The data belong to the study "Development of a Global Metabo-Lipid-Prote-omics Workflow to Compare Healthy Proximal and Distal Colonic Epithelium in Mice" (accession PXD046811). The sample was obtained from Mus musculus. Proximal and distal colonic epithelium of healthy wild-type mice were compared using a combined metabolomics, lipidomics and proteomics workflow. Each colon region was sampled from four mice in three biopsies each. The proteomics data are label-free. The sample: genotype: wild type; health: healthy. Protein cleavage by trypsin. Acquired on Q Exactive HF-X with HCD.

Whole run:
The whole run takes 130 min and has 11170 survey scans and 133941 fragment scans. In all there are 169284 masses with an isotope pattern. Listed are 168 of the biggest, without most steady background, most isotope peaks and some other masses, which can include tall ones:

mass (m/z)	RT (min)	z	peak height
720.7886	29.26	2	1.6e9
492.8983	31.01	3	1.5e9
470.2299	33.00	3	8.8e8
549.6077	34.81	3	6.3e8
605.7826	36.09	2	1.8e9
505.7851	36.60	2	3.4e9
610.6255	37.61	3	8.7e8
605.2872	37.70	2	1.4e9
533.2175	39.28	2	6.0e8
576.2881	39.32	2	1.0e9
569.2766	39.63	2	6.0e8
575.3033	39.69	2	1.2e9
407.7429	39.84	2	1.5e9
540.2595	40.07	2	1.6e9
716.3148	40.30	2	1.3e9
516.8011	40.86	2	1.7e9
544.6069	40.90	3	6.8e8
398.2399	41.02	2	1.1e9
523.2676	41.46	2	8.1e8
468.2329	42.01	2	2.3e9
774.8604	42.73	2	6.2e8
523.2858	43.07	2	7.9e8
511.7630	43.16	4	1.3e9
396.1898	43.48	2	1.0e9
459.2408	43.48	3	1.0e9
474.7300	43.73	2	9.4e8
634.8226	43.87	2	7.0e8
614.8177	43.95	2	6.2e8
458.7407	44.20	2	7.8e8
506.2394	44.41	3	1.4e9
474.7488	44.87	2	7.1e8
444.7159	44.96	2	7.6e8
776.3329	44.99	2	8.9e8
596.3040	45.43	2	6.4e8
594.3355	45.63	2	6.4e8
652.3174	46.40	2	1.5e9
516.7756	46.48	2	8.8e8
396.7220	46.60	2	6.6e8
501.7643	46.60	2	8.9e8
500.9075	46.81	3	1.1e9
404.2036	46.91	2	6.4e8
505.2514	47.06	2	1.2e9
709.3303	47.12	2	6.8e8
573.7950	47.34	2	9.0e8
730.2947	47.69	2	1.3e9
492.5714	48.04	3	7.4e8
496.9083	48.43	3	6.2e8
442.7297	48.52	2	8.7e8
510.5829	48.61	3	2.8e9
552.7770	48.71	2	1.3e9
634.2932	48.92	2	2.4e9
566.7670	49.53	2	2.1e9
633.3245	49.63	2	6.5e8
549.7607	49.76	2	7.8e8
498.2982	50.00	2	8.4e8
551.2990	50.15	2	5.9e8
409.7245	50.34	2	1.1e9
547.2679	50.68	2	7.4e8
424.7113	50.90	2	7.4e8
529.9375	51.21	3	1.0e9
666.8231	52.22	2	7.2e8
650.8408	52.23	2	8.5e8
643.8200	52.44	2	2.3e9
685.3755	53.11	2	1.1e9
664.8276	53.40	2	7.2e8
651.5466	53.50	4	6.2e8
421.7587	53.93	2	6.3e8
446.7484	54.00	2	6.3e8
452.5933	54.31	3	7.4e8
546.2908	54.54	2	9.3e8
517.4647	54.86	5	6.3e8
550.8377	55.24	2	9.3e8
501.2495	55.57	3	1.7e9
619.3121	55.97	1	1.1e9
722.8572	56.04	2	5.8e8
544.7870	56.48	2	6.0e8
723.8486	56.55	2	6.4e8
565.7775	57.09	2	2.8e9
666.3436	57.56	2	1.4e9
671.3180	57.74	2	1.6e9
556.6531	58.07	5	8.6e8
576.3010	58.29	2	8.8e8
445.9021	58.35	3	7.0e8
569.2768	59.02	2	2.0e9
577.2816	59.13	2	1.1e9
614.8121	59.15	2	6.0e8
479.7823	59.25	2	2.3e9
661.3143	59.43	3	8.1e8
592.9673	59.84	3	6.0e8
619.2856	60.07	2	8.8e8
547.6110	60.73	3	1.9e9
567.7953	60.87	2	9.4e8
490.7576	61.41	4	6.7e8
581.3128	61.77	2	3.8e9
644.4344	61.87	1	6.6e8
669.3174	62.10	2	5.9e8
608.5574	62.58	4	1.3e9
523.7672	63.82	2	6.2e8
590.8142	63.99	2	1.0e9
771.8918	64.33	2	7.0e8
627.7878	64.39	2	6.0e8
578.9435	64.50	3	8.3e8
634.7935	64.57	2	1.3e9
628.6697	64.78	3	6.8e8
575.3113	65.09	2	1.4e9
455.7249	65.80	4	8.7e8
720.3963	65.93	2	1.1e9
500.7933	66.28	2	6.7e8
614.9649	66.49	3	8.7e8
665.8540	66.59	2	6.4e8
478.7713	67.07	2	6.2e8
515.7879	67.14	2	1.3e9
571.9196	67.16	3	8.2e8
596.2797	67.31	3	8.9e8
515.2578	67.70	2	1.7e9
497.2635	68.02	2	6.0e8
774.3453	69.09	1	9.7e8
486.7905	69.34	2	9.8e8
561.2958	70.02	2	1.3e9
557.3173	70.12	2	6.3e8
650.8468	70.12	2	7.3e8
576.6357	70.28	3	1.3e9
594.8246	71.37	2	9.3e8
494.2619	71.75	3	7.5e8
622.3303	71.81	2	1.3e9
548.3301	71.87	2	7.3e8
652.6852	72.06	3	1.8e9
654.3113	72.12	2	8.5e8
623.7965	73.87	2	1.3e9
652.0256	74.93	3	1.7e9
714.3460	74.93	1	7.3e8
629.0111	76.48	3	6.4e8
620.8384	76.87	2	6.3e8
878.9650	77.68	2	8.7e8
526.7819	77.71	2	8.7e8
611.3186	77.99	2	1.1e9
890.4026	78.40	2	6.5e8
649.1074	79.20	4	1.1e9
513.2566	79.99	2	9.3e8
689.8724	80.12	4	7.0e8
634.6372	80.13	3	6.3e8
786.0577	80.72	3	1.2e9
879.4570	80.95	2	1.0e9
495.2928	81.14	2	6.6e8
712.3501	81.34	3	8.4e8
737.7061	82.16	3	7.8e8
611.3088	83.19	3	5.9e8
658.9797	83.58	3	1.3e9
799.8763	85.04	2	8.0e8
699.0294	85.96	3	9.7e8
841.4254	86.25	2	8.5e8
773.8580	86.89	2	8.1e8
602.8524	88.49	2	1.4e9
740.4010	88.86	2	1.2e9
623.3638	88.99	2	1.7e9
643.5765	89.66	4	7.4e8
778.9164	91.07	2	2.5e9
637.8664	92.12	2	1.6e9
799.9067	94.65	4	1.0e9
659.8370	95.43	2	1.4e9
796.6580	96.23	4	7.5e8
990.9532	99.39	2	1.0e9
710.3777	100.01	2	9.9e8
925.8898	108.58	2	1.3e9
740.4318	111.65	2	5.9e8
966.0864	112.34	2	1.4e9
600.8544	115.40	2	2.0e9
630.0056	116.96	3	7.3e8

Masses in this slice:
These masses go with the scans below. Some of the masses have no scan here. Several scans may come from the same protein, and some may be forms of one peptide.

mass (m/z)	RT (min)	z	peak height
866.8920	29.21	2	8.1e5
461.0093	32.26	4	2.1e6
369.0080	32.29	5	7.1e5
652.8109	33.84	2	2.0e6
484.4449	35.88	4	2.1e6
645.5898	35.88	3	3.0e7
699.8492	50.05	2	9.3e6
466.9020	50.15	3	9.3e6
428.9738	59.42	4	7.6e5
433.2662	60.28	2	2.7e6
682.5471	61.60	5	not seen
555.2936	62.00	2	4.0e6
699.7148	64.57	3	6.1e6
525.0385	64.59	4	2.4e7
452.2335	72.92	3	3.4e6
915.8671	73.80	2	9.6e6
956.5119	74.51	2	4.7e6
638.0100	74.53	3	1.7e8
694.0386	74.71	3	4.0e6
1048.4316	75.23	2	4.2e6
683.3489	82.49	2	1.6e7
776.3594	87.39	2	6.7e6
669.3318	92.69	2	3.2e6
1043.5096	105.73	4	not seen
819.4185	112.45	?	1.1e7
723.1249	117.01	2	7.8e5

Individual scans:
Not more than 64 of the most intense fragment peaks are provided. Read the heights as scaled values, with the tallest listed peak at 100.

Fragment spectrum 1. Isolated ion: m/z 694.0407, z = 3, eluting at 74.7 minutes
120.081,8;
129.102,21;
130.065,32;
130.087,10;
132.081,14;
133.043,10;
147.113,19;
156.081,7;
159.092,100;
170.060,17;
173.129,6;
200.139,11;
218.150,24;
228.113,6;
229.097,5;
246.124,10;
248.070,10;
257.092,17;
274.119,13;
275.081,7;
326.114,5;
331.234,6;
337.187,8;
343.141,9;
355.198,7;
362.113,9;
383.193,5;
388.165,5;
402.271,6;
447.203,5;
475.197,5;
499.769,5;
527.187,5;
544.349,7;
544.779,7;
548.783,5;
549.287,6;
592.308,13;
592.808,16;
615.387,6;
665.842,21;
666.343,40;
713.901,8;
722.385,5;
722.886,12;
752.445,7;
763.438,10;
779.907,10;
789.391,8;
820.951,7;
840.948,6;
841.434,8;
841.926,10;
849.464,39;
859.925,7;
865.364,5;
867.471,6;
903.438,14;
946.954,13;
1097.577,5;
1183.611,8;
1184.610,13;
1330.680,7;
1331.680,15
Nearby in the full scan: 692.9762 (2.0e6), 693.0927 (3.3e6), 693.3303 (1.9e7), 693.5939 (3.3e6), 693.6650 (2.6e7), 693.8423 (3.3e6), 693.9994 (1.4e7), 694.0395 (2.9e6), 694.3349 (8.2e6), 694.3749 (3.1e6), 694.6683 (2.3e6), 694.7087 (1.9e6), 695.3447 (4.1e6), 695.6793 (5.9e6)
Proposed sequence: [Gln->pyro-Glu]-QATVGDVNTDRPGLLDLKGK - fairly high
What each peak is:
mz,ion
147.11,y(1)
713.90,y(13)²⁺
763.44,y(14)²⁺
820.95,y(15)²⁺
849.46,y(16)²⁺
383.19,b(4)
129.10,y(1)-H2O
130.09,y(1)-NH3
840.95,y(16)-NH3²⁺
355.20,a(4)
Probably mixed in: WSSC[Carbamidomethyl]NIFSTQDHAAAAIAK, charge 3, m/z 693.33; its peaks: y(2) 218.15, b(2) 274.12, y(3) 331.23, y(4) 402.27, y(6) 544.35, y(7) 615.39, y(8) 752.45, y(9) 867.47, y(12) 1183.61, y(13) 1330.68

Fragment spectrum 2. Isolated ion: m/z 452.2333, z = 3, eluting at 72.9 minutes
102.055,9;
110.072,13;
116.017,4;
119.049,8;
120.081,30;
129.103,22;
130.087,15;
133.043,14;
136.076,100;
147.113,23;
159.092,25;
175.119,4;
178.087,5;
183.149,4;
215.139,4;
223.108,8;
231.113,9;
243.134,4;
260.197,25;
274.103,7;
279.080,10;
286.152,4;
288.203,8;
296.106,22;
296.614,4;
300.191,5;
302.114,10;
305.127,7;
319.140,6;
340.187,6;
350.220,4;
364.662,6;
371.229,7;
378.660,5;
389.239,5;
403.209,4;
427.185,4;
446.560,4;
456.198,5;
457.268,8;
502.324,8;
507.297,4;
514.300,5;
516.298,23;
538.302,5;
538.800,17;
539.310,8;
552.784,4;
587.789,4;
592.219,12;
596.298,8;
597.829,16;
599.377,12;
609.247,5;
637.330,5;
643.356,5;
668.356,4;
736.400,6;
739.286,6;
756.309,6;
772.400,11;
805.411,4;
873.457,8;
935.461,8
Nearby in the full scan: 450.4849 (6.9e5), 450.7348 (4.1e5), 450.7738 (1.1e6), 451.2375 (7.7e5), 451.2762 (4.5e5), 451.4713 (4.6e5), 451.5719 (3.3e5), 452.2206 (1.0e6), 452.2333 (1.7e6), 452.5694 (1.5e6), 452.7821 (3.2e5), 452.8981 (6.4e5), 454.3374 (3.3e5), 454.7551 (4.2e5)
Proposed sequence: C[Carbamidomethyl]YERFPLELK - high
What each peak is:
mz,ion
147.11,y(1)
260.20,y(2)
389.24,y(3)
502.32,y(4)
599.38,y(5)
300.19,y(5)²⁺
516.30,y(8)²⁺
597.83,y(9)²⁺
609.25,b(4)
305.13,b(4)²⁺
756.31,b(5)
378.66,b(5)²⁺
427.19,b(6)²⁺
129.10,y(1)-H2O
130.09,y(1)-NH3
371.23,y(3)-H2O
507.30,y(8)-H2O²⁺
592.22,b(4)-NH3
296.61,b(4)-NH3²⁺
739.29,b(5)-NH3
133.04,a(1)
296.11,a(2)
446.56,p-NH3³⁺
215.14,internal-LE-CO
243.13,internal-LE
286.15,internal-ER
340.19,internal-PLE
102.06,Imm-E
120.08,Imm-F
136.08,Imm-Y

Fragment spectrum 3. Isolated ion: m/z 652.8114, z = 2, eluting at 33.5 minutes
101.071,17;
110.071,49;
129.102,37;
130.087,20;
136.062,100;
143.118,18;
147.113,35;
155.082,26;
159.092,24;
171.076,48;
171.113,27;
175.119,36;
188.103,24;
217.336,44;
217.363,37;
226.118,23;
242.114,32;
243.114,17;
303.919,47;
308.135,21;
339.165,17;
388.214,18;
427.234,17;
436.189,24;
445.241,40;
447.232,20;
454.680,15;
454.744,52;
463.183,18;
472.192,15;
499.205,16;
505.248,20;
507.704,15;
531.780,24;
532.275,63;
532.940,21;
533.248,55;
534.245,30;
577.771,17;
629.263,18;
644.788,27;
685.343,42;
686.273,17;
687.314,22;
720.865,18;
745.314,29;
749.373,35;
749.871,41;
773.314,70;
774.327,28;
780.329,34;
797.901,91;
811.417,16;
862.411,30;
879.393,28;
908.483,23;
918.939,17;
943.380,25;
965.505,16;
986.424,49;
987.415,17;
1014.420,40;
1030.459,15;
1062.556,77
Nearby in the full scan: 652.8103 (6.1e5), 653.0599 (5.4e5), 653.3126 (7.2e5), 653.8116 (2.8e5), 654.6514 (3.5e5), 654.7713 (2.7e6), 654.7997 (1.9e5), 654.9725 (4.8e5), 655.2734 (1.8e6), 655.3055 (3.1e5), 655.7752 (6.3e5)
Proposed sequence: unidentified

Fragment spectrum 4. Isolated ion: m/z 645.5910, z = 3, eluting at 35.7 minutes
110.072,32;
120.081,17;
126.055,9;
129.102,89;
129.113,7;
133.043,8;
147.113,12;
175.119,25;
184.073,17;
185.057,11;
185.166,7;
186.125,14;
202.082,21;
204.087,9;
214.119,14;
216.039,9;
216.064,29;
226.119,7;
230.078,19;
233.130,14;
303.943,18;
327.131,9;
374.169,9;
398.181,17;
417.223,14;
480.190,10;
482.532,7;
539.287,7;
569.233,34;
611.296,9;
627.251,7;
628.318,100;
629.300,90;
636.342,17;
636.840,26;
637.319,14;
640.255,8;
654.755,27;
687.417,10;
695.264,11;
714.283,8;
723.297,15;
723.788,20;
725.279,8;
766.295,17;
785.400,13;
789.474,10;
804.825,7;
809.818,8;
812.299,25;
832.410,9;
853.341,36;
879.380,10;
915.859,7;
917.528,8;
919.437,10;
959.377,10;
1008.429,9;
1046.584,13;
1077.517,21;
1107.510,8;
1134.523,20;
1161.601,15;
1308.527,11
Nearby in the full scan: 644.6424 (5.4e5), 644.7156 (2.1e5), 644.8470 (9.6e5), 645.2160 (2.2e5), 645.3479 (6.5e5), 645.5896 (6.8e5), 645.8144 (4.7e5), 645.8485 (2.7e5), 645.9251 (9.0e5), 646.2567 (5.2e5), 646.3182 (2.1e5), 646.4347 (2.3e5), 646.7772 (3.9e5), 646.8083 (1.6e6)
Proposed sequence: NDPYHPDHFSC[Carbamidomethyl]SNC[Carbamidomethyl]GK - high
What each peak is:
mz,ion
147.11,y(1)
725.28,y(6)
812.30,y(7)
959.38,y(8)
480.19,y(8)²⁺
1308.53,y(11)
654.76,y(11)²⁺
723.30,y(12)²⁺
804.83,y(13)²⁺
853.34,y(14)²⁺
569.23,y(14)³⁺
230.08,b(2)
327.13,b(3)
627.25,b(5)
129.10,y(1)-H2O
186.13,y(2)-H2O
714.28,y(12)-H2O²⁺
202.08,a(2)
398.18,internal-PYH
110.07,Imm-H
120.08,Imm-F
133.04,Imm-C(cam)

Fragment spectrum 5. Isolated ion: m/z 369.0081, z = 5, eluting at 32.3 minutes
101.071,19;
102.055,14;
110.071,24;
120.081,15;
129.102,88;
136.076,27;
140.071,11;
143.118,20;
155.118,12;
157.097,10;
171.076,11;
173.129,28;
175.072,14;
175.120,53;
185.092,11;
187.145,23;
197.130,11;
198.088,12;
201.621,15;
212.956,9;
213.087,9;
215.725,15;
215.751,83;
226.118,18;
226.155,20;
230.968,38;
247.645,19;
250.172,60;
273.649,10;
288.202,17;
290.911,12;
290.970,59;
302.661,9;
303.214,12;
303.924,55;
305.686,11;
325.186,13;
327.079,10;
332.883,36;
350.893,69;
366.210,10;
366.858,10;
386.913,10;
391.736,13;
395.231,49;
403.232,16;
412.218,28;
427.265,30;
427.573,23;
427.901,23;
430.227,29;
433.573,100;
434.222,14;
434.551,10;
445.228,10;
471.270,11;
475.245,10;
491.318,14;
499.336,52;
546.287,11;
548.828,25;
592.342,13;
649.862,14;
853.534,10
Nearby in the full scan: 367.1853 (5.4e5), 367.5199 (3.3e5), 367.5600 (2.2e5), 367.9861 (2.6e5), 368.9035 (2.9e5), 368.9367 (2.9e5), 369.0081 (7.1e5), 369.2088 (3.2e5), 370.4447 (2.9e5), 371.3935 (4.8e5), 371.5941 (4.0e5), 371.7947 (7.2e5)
Proposed sequence: LTQSLDSDKPKEPVKR - high
What each peak is:
mz,ion
175.12,y(1)
303.21,y(2)
499.34,y(4)
250.17,y(4)²⁺
853.53,y(7)
427.27,y(7)²⁺
491.32,y(8)²⁺
548.83,y(9)²⁺
592.34,y(10)²⁺
395.23,y(10)³⁺
649.86,y(11)²⁺
433.57,y(11)³⁺
471.27,y(12)³⁺
430.23,b(4)
305.69,y(5)-H2O²⁺
197.13,b(2)-H2O
325.19,b(3)-H2O
412.22,b(4)-H2O
187.15,a(2)
101.07,Imm-Q
102.06,Imm-E

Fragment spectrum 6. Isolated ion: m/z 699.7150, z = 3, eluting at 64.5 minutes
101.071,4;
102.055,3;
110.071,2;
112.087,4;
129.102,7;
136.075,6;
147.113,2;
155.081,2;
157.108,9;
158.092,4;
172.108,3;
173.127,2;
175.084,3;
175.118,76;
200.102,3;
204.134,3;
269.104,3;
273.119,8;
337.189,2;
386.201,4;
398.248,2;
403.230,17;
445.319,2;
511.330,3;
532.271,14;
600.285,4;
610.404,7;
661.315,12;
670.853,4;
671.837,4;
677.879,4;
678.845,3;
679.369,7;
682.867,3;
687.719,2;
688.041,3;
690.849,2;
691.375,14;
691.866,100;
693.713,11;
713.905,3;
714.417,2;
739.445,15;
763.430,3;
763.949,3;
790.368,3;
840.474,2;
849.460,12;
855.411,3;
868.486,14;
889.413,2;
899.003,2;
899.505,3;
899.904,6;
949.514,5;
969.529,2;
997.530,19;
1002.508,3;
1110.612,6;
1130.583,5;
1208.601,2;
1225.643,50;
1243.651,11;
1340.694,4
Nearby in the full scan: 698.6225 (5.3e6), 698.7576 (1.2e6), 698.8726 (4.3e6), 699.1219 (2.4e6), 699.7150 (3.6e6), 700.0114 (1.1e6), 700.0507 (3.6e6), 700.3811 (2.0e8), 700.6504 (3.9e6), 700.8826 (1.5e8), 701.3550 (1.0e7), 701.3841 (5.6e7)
Relative to scan 1, the neutral mass is about 17.02 Da heavier. Recurring here: that scan's y(1), y(13)²⁺, y(14)²⁺ and y(16)²⁺.
Proposed sequence: QATVGDVNTDRPGLLDLKGK - fairly high
What each peak is:
mz,ion
147.11,y(1)
204.13,y(2)
445.32,y(4)
713.91,y(13)²⁺
763.43,y(14)²⁺
849.46,y(16)²⁺
899.00,y(17)²⁺
949.51,y(18)²⁺
200.10,b(2)
129.10,y(1)-H2O
840.47,y(16)-H2O²⁺
101.07,a(1)
172.11,a(2)
693.71,p-H2O³⁺
112.09,Imm-R-NH3
899.51,y(17)²⁺+i
Probably mixed in: RIQLVEEELDR, charge 2, m/z 700.38; its peaks: y(1) 175.12, b(3) 398.25, y(3) 403.23, b(4) 511.33, y(4) 532.27, b(5) 610.40, y(5) 661.32, b(6) 739.45, b(7) 868.49, b(8) 997.53, y(8) 1002.51, b(9) 1110.61, b(10) 1225.64, y(10) 1243.65

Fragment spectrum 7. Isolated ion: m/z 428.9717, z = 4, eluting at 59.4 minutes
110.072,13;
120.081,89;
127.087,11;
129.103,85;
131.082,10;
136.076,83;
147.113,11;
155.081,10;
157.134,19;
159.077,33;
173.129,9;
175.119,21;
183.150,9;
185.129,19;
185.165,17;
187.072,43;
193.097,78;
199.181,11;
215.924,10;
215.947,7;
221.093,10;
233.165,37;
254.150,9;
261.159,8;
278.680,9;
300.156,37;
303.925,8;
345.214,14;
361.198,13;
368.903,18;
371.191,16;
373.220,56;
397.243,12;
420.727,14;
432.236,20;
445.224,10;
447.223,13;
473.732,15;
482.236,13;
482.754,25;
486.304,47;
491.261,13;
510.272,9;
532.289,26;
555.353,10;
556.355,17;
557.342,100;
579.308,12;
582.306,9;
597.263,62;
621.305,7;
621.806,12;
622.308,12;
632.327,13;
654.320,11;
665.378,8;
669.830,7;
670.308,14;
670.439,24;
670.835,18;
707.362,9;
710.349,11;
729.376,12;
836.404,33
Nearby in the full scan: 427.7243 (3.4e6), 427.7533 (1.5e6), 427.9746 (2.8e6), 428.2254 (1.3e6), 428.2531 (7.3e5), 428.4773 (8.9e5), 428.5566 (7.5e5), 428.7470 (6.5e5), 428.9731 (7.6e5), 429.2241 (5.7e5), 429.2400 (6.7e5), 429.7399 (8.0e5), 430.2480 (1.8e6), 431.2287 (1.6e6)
Proposed sequence: KAFSGYLGPDESKWK - fairly high
What each peak is:
mz,ion
147.11,y(1)
445.22,y(7)²⁺
473.73,y(8)²⁺
491.26,b(5)
654.32,b(6)
129.10,y(1)-H2O
120.08,Imm-F
136.08,Imm-Y
Probably mixed in: GYVKEQFAWR, charge 3, m/z 428.56; its peaks: y(1) 175.12, b(2) 221.09, y(2) 361.20, y(3) 432.24, y(4) 579.31, y(5) 707.36, y(6) 836.40

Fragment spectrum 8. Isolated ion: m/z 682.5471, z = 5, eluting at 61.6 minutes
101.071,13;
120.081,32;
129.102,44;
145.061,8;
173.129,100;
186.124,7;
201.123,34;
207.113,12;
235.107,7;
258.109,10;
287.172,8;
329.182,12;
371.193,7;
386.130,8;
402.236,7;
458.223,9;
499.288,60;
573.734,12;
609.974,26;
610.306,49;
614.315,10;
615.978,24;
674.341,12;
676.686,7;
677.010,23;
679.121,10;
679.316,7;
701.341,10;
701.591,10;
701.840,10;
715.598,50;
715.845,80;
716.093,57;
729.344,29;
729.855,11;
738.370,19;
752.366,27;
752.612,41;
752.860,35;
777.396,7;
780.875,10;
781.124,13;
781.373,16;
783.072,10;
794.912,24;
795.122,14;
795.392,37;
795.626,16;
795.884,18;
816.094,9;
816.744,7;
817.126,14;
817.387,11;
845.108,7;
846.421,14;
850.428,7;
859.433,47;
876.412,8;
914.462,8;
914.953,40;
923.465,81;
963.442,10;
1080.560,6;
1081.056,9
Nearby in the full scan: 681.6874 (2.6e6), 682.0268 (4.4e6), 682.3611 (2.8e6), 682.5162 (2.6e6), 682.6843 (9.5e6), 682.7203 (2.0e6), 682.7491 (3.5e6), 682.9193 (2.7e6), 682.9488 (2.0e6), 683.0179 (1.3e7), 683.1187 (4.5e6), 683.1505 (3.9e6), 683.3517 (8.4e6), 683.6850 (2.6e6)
Proposed sequence: TGKPMINLYTDKDTGKPKGEATVSFDDPPSAK - fairly high
What each peak is:
mz,ion
402.24,y(4)
499.29,y(5)
614.32,y(6)
729.34,y(7)
876.41,y(8)
963.44,y(9)
287.17,b(3)
783.07,b(22)³⁺
816.09,b(23)³⁺
845.11,b(24)³⁺
129.10,y(1)-H2O
201.12,y(2)-NH3
120.08,Imm-F

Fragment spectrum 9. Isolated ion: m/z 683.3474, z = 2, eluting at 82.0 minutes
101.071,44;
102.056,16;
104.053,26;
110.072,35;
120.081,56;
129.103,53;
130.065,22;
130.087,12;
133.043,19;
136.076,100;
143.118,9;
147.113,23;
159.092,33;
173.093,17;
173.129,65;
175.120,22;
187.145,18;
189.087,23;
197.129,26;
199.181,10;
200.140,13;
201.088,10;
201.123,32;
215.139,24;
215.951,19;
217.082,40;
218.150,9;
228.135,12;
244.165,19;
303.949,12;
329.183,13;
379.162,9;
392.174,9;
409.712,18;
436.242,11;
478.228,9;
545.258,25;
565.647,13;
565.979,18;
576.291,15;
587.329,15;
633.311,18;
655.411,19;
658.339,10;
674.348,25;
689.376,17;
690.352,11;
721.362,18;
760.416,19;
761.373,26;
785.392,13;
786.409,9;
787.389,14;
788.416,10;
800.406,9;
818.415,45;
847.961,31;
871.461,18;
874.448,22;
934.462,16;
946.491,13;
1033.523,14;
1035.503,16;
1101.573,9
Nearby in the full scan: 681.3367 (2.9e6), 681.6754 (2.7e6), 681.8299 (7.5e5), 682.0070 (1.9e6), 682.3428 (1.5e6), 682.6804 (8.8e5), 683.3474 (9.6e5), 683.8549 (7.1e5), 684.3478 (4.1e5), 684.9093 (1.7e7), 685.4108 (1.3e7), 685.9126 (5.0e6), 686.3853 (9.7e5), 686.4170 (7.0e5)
Proposed sequence: YTNLLQGWQSR - high
What each peak is:
mz,ion
175.12,y(1)
576.29,y(4)
633.31,y(5)
761.37,y(6)
874.45,y(7)
1101.57,y(9)
379.16,b(3)
587.33,b(5)-H2O
674.35,p-H2O²⁺
329.18,internal-TNL
101.07,Imm-Q
136.08,Imm-Y
159.09,Imm-W

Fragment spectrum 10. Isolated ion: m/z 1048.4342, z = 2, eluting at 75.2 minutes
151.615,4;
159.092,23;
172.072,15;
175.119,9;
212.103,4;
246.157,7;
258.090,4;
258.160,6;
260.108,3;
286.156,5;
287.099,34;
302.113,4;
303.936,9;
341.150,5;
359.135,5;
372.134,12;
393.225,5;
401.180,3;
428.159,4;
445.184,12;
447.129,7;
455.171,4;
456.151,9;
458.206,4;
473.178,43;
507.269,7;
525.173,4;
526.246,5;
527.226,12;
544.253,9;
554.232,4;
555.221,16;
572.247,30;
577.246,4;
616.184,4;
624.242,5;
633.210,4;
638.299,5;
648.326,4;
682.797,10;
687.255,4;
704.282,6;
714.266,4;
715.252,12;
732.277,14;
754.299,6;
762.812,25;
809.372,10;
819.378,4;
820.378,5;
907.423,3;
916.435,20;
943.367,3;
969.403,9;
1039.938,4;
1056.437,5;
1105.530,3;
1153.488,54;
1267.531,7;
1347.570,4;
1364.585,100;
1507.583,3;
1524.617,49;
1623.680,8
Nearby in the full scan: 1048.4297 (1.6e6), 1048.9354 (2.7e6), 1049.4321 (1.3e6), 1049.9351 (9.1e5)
Proposed sequence: NGDWVC[Carbamidomethyl]PNPSC[Carbamidomethyl]GNMNFAR - high
What each peak is:
mz,ion
175.12,y(1)
246.16,y(2)
393.23,y(3)
507.27,y(4)
809.37,y(7)
969.40,y(8)
1056.44,y(9)
1153.49,y(10)
577.25,y(10)²⁺
1267.53,y(11)
1364.59,y(12)
682.80,y(12)²⁺
1524.62,y(13)
762.81,y(13)²⁺
1623.68,y(14)
172.07,b(2)
287.10,b(3)
473.18,b(4)
572.25,b(5)
732.28,b(6)
943.37,b(8)
1347.57,y(12)-NH3
1507.58,y(13)-NH3
754.30,y(13)-NH3²⁺
455.17,b(4)-H2O
456.15,b(4)-NH3
554.23,b(5)-H2O
555.22,b(5)-NH3
714.27,b(6)-H2O
715.25,b(6)-NH3
445.18,a(4)
544.25,a(5)
704.28,a(6)
212.10,internal-PN
258.09,internal-C[Carbamidomethyl]P
258.16,internal-WV-CO
260.11,internal-VC[Carbamidomethyl]
286.16,internal-WV
302.11,internal-DW
359.14,internal-GDW
372.13,internal-C[Carbamidomethyl]PN
401.18,internal-DWV
458.21,internal-GDWV
159.09,Imm-W

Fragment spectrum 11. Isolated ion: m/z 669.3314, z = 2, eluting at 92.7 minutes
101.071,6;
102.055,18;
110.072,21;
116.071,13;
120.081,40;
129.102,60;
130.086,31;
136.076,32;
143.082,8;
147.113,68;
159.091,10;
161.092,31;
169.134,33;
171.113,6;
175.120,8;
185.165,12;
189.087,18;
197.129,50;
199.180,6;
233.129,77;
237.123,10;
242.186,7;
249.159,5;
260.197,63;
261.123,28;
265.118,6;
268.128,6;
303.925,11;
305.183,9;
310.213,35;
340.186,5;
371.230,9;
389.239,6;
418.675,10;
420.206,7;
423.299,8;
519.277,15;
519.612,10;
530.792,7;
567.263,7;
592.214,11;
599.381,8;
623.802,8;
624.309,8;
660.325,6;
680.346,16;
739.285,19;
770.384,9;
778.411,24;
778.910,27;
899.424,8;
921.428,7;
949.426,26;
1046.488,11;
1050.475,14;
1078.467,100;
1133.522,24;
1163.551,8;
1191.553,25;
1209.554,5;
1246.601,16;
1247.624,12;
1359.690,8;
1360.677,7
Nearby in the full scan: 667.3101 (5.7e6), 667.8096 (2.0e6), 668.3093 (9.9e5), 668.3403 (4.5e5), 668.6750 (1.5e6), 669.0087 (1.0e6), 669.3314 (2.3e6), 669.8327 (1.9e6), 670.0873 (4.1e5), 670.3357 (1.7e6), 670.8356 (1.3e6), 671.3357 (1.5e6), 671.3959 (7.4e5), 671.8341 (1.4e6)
Relative to scan 2, the neutral mass is about 17.03 Da lighter. The peaks in common include scan 2's y(1), y(2), y(3) and y(5). Moved by the same mass, divided by the ion's charge: scan 2's b(4) to 592.21, b(5) to 739.29, b(6)²⁺ to 418.68.
Proposed sequence: C[Pyro-carbamidomethyl]YERFPLELK - medium
What each peak is:
mz,ion
147.11,y(1)
260.20,y(2)
389.24,y(3)
599.38,y(5)
592.21,b(4)
739.29,b(5)
418.68,b(6)²⁺
949.43,b(7)
1078.47,b(8)
1191.55,b(9)
129.10,y(1)-H2O
130.09,y(1)-NH3
242.19,y(2)-H2O
371.23,y(3)-H2O
921.43,a(7)
1050.48,a(8)
1163.55,a(9)
660.33,p-H2O²⁺
340.19,internal-PLE
102.06,Imm-E
120.08,Imm-F
136.08,Imm-Y

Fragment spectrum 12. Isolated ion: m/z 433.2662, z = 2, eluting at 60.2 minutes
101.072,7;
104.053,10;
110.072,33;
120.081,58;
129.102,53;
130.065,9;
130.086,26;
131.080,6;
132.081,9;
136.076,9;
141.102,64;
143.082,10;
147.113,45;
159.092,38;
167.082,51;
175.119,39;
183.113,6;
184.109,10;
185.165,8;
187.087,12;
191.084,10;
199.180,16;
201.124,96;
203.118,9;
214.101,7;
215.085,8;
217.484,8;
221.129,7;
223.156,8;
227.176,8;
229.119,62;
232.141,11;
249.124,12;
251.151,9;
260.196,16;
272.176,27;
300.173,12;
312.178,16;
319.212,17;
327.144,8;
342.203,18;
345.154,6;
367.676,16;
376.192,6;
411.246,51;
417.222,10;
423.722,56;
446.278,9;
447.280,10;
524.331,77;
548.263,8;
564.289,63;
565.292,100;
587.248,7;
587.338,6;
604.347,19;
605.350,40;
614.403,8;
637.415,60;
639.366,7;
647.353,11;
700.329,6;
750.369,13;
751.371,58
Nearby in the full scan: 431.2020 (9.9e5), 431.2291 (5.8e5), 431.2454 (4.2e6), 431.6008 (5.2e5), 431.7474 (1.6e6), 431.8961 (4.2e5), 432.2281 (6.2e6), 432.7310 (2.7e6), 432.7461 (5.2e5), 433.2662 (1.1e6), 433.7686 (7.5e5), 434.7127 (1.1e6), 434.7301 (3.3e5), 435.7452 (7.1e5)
Proposed sequence: DLLLVHR - fairly high
What each peak is:
mz,ion
175.12,y(1)
312.18,y(2)
411.25,y(3)
524.33,y(4)
637.42,y(5)
319.21,y(5)²⁺
229.12,b(2)
342.20,b(3)
201.12,a(2)
110.07,Imm-H

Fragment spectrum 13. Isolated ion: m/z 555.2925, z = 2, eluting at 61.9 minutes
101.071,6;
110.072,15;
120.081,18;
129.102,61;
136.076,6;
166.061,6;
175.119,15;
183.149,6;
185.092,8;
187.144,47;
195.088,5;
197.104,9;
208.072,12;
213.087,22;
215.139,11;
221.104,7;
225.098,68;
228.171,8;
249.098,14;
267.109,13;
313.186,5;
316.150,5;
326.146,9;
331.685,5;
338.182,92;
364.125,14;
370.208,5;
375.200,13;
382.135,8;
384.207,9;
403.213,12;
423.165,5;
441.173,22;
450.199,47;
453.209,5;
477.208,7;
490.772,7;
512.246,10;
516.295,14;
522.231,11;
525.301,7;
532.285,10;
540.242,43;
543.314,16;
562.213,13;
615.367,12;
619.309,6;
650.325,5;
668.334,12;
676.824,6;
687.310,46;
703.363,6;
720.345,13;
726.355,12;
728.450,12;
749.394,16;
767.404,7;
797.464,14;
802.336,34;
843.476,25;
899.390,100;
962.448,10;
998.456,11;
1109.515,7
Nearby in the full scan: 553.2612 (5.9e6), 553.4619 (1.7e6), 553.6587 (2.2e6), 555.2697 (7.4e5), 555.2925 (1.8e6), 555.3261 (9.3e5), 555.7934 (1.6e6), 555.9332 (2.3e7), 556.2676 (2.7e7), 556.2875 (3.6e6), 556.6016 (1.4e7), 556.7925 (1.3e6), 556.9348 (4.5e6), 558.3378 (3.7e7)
Proposed sequence: EHDLVLPMR - high
What each peak is:
mz,ion
175.12,y(1)
403.21,y(3)
516.30,y(4)
615.37,y(5)
728.45,y(6)
843.48,y(7)
490.77,y(8)²⁺
267.11,b(2)
382.14,b(3)
249.10,b(2)-H2O
364.13,b(3)-H2O
477.21,b(4)-H2O
110.07,Imm-H
Probably mixed in: TLVDKFNQGMANTAR, charge 3, m/z 555.95; its peaks: b(2) 215.14, y(5) 532.29, y(7) 720.35, y(9) 962.45, y(10) 1109.52

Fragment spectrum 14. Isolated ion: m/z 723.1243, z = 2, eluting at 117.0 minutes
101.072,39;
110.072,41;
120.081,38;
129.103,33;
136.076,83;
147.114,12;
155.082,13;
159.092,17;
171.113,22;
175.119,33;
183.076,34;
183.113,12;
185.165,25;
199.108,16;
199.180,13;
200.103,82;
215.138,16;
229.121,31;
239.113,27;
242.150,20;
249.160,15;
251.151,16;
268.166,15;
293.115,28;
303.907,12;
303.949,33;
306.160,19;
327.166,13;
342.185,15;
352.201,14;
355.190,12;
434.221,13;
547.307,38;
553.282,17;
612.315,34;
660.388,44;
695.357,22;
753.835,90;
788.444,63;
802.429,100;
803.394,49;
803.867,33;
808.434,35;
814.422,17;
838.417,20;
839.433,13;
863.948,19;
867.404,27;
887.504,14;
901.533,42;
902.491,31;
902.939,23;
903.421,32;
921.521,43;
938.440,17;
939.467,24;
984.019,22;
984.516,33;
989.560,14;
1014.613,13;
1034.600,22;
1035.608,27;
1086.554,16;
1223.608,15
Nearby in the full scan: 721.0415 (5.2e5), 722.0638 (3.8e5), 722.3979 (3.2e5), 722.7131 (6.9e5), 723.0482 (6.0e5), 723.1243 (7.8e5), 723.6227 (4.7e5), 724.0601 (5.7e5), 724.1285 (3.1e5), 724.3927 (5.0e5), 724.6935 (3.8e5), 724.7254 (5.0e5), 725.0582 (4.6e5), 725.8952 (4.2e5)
Proposed sequence: not identified

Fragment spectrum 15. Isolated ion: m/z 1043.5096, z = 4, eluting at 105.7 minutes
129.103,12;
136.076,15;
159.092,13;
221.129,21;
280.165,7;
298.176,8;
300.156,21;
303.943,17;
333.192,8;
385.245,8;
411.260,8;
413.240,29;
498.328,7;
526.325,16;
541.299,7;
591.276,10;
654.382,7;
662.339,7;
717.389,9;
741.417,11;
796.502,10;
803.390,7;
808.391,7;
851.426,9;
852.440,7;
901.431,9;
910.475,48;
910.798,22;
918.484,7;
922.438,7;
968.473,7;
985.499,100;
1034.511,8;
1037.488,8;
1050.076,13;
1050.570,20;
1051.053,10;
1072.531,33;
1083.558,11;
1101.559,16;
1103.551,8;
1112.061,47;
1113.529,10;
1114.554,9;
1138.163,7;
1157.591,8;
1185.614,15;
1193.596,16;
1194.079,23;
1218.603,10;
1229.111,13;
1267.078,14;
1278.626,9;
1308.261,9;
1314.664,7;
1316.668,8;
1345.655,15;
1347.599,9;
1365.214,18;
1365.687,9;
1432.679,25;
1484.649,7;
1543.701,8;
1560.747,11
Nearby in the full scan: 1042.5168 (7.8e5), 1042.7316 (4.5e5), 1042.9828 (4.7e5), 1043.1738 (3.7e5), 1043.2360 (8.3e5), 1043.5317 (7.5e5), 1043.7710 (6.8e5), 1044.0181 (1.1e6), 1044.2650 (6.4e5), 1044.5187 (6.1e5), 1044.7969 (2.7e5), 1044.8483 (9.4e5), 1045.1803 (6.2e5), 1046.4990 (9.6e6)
Proposed sequence: KLYPSESYLQNYEVAYPDC[Carbamidomethyl]SPVHLISEASLVDLNTR - low
What each peak is:
mz,ion
717.39,y(6)
1112.06,y(20)²⁺
1193.60,y(21)²⁺
1229.11,y(22)²⁺
1278.63,y(23)²⁺
968.47,b(8)
662.34,b(11)²⁺
808.39,b(13)²⁺
1103.55,y(20)-NH3²⁺
136.08,Imm-Y

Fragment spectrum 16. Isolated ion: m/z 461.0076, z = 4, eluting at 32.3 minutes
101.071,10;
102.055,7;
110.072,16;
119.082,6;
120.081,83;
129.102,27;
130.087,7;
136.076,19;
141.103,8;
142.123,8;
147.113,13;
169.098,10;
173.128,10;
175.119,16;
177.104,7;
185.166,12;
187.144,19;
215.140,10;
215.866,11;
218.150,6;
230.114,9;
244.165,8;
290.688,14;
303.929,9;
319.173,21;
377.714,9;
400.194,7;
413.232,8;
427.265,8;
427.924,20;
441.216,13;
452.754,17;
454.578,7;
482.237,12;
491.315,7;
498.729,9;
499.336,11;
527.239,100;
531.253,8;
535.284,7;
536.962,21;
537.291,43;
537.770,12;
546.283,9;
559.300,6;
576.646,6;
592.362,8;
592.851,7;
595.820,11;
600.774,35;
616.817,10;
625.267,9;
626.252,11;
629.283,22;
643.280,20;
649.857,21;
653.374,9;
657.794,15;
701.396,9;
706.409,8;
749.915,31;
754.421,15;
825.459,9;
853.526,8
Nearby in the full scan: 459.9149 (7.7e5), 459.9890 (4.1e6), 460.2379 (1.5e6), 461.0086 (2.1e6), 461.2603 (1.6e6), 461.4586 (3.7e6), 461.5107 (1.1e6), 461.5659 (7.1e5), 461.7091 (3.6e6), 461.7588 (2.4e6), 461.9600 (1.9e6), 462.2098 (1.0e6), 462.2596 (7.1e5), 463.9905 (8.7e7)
Same neutral mass as scan 5, in a different charge state and at about the same time. Recurring here: scan 5's y(1), y(4), y(7), y(7)²⁺, y(8)²⁺ and y(11)²⁺.
Proposed sequence: LTQSLDSDKPKEPVKR - high
What each peak is:
mz,ion
175.12,y(1)
499.34,y(4)
853.53,y(7)
427.27,y(7)²⁺
491.32,y(8)²⁺
649.86,y(11)²⁺
749.92,y(13)²⁺
576.65,y(15)³⁺
215.14,b(2)
187.14,a(2)
101.07,Imm-Q
102.06,Imm-E

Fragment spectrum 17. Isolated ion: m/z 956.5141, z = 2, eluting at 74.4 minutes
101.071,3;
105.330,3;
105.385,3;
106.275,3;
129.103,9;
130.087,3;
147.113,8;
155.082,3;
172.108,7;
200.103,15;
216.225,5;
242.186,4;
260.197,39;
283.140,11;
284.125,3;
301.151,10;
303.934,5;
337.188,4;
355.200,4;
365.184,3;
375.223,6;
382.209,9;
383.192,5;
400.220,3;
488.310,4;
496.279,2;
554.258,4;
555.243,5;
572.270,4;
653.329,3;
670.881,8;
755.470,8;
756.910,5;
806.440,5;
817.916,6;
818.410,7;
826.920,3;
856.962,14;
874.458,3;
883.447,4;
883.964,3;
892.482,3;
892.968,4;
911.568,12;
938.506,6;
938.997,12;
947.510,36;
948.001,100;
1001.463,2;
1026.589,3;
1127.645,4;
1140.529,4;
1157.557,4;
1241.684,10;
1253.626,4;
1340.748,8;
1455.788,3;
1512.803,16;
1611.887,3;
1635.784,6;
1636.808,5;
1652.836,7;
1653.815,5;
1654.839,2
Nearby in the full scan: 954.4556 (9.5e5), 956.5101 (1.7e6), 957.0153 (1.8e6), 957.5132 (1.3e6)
Relative to scan 6, this peptide measures about 185.11 Da lighter. Recurring here: scan 6's b(2) and y(1). Moved by the same mass, divided by the ion's charge: scan 6's y(14)²⁺ to 670.88 (y(12)²⁺ here), y(16)²⁺ to 756.91 (y(14)²⁺ here), y(17)²⁺ to 806.44 (y(15)²⁺ here), y(18)²⁺ to 856.96 (y(16)²⁺ here).
Proposed sequence: QATVGDVNTDRPGLLDLK - high
What each peak is:
mz,ion
147.11,y(1)
260.20,y(2)
375.22,y(3)
488.31,y(4)
755.47,y(7)
911.57,y(8)
1026.59,y(9)
1127.65,y(10)
1241.68,y(11)
1340.75,y(12)
670.88,y(12)²⁺
1455.79,y(13)
1512.80,y(14)
756.91,y(14)²⁺
1611.89,y(15)
806.44,y(15)²⁺
856.96,y(16)²⁺
892.48,y(17)²⁺
200.10,b(2)
301.15,b(3)
400.22,b(4)
572.27,b(6)
1001.46,b(10)
1157.56,b(11)
1652.84,b(16)
826.92,b(16)²⁺
129.10,y(1)-H2O
130.09,y(1)-NH3
242.19,y(2)-H2O
883.96,y(17)-NH3²⁺
283.14,b(3)-H2O
284.13,b(3)-NH3
382.21,b(4)-H2O
383.19,b(4)-NH3
554.26,b(6)-H2O
555.24,b(6)-NH3
653.33,b(7)-H2O
1140.53,b(11)-NH3
1635.78,b(16)-NH3
817.92,b(16)-H2O²⁺
818.41,b(16)-NH3²⁺
874.46,b(17)-H2O²⁺
101.07,a(1)
172.11,a(2)
947.51,p-H2O²⁺
948.00,p-NH3²⁺
155.08,internal-PG
496.28,internal-PGLLD

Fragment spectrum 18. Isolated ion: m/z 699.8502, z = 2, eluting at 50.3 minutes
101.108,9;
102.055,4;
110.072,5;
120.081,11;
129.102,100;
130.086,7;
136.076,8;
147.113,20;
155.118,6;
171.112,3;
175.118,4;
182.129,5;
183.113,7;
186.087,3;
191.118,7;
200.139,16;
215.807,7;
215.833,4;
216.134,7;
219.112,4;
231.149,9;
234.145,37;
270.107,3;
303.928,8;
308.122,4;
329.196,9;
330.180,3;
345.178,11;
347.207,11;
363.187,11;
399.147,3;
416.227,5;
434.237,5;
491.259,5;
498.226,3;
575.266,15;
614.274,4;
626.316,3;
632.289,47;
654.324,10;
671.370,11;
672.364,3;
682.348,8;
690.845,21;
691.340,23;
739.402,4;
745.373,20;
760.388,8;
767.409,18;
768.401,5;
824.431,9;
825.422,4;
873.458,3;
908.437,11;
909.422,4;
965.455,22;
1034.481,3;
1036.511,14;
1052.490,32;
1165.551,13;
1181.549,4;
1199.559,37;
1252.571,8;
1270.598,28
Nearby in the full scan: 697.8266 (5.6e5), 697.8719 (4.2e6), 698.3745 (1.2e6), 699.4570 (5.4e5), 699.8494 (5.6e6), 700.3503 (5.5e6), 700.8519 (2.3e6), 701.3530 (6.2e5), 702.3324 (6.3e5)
Against scan 7, this peptide measures about 314.17 Da lighter. Shared peaks include scan 7's b(5), b(6) and y(1).
Proposed sequence: KAFSGYLGPDESK - high
What each peak is:
mz,ion
147.11,y(1)
234.15,y(2)
363.19,y(3)
575.27,y(5)
632.29,y(6)
745.37,y(7)
908.44,y(8)
965.46,y(9)
1052.49,y(10)
1199.56,y(11)
1270.60,y(12)
200.14,b(2)
347.21,b(3)
434.24,b(4)
491.26,b(5)
654.32,b(6)
767.41,b(7)
824.43,b(8)
1036.51,b(10)
1165.55,b(11)
129.10,y(1)-H2O
130.09,y(1)-NH3
216.13,y(2)-H2O
345.18,y(3)-H2O
614.27,y(6)-H2O
1034.48,y(10)-H2O
1181.55,y(11)-H2O
182.13,b(2)-H2O
183.11,b(2)-NH3
329.20,b(3)-H2O
330.18,b(3)-NH3
416.23,b(4)-H2O
101.11,a(1)
690.85,p-H2O²⁺
691.34,p-NH3²⁺
171.11,internal-LG
191.12,internal-AF-CO
219.11,internal-AF
270.11,internal-GPD
308.12,internal-SGY
102.06,Imm-E
120.08,Imm-F
136.08,Imm-Y

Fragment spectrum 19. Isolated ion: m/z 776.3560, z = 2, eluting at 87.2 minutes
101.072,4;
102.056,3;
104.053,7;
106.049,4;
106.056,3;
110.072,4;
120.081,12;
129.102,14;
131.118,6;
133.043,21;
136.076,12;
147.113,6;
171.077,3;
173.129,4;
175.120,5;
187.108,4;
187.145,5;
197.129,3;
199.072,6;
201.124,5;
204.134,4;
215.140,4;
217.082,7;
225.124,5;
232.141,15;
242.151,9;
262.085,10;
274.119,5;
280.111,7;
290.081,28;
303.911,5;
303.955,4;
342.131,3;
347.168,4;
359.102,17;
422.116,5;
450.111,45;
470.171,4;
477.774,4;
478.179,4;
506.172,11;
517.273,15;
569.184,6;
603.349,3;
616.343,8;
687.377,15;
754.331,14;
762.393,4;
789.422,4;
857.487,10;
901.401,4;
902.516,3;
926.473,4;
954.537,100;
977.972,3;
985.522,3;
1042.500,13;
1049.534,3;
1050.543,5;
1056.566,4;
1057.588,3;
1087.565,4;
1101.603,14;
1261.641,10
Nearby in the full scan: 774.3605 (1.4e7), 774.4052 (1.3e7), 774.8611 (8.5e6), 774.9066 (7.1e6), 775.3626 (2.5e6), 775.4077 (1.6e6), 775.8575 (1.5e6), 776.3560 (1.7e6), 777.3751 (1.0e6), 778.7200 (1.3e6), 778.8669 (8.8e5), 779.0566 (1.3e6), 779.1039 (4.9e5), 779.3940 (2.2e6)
Proposed sequence: not identified

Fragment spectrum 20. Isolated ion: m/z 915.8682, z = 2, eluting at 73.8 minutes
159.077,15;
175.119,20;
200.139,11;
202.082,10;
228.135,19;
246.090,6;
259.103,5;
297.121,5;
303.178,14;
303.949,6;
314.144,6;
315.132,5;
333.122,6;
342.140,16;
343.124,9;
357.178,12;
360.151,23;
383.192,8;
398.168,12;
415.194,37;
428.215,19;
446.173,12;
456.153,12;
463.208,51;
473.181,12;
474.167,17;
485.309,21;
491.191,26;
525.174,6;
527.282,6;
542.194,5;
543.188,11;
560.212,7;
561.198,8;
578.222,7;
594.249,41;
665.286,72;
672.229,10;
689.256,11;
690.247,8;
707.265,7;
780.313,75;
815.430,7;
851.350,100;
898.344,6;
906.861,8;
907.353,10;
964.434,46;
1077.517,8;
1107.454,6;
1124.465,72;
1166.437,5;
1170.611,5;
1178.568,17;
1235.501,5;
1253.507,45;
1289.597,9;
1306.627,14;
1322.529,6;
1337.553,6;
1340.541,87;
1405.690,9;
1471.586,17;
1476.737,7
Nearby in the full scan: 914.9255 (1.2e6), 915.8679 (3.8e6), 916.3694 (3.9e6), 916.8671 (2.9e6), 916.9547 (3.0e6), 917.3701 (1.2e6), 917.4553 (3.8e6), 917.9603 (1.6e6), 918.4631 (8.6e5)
Proposed sequence: TGSNMSEC[Carbamidomethyl]LADAMC[Carbamidomethyl]QR - high
What each peak is:
mz,ion
175.12,y(1)
303.18,y(2)
463.21,y(3)
594.25,y(4)
665.29,y(5)
780.31,y(6)
851.35,y(7)
964.43,y(8)
1124.47,y(9)
1253.51,y(10)
1340.54,y(11)
1471.59,y(12)
159.08,b(2)
360.15,b(4)
491.19,b(5)
578.22,b(6)
707.27,b(7)
1166.44,b(11)
1235.50,y(10)-H2O
1322.53,y(11)-H2O
342.14,b(4)-H2O
343.12,b(4)-NH3
473.18,b(5)-H2O
474.17,b(5)-NH3
560.21,b(6)-H2O
561.20,b(6)-NH3
689.26,b(7)-H2O
690.25,b(7)-NH3
906.86,p-H2O²⁺
907.35,p-NH3²⁺
202.08,internal-SN
246.09,internal-NM
259.10,internal-GSN
333.12,internal-SNM

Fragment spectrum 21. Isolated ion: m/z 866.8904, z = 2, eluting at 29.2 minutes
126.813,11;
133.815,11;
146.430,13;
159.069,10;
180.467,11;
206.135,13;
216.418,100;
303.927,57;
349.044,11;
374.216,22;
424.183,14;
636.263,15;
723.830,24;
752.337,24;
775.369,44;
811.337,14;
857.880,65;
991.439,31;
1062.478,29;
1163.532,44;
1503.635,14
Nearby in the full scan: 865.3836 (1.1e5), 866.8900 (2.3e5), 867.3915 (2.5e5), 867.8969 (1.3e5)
Proposed sequence: QTGPGETASEGGTADQAR - fairly high
What each peak is:
mz,ion
374.22,y(3)
775.37,y(8)
991.44,y(10)
1062.48,y(11)
1163.53,y(12)
723.83,y(15)²⁺
752.34,y(16)²⁺
424.18,b(5)-NH3
857.88,p-H2O²⁺

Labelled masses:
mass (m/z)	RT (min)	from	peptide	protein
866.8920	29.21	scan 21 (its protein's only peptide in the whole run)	QTGPGETASEGGTADQAR	Cys1 (rests on one peptide)
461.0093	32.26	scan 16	LTQSLDSDKPKEPVKR	Raph1
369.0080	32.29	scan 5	LTQSLDSDKPKEPVKR	Raph1
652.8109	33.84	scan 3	unlabelled	-
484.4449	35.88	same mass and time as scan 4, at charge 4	NDPYHPDHFSC[Carbamidomethyl]SNC[Carbamidomethyl]GK	Lims2
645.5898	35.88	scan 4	NDPYHPDHFSC[Carbamidomethyl]SNC[Carbamidomethyl]GK	Lims2
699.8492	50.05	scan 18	KAFSGYLGPDESK	Esd
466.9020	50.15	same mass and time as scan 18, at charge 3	KAFSGYLGPDESK	Esd
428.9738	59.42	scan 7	KAFSGYLGPDESKWK	Esd
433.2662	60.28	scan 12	DLLLVHR	B3gnt3 (or a close relative)
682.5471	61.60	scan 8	TGKPMINLYTDKDTGKPKGEATVSFDDPPSAK	Taf15
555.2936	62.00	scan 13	EHDLVLPMR	Fasn
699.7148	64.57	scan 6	QATVGDVNTDRPGLLDLKGK	Dbi
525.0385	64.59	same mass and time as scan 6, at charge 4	QATVGDVNTDRPGLLDLKGK	Dbi
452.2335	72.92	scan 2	C[Carbamidomethyl]YERFPLELK	Lims2
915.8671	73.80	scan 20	TGSNMSEC[Carbamidomethyl]LADAMC[Carbamidomethyl]QR	Lims2
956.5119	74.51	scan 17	QATVGDVNTDRPGLLDLK	Dbi
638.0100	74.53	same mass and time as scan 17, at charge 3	QATVGDVNTDRPGLLDLK	Dbi
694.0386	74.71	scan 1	[Gln->pyro-Glu]-QATVGDVNTDRPGLLDLKGK	Dbi
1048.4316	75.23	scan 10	NGDWVC[Carbamidomethyl]PNPSC[Carbamidomethyl]GNMNFAR	Taf15
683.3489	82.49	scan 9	YTNLLQGWQSR	Osbpl10
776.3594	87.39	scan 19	unlabelled	-
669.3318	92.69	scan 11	C[Pyro-carbamidomethyl]YERFPLELK (uncertain)	Lims2, if the peptide is right
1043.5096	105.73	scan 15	KLYPSESYLQNYEVAYPDC[Carbamidomethyl]SPVHLISEASLVDLNTR (uncertain)	Mtarc2, if the peptide is right
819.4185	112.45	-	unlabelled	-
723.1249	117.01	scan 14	unlabelled	-

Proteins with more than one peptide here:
- Scans 1, 6 and 17: 2 peptides of Acyl-CoA-binding protein (Dbi, P31786). These scans cover residues 34-53 of its 87 residues.
- Scans 2, 4 and 20: 3 peptides of LIM and senescent cell antigen-like-containing domain protein 2 (Lims2, Q91XD2). These scans cover residues 2-17, 156-171 and 308-317 of its 341 residues. Scan 11 may belong here too.
- Scans 7 and 18: 2 peptides of S-formylglutathione hydrolase (Esd, Q9R0P3). These scans cover residues 186-200 of its 282 residues.
- Scans 8 and 10: 2 peptides of TAF15 RNA polymerase II, TATA box binding protein (TBP)-associated factor (Taf15, Q8BQ46). These scans cover residues 264-295 and 353-370 of its 557 residues.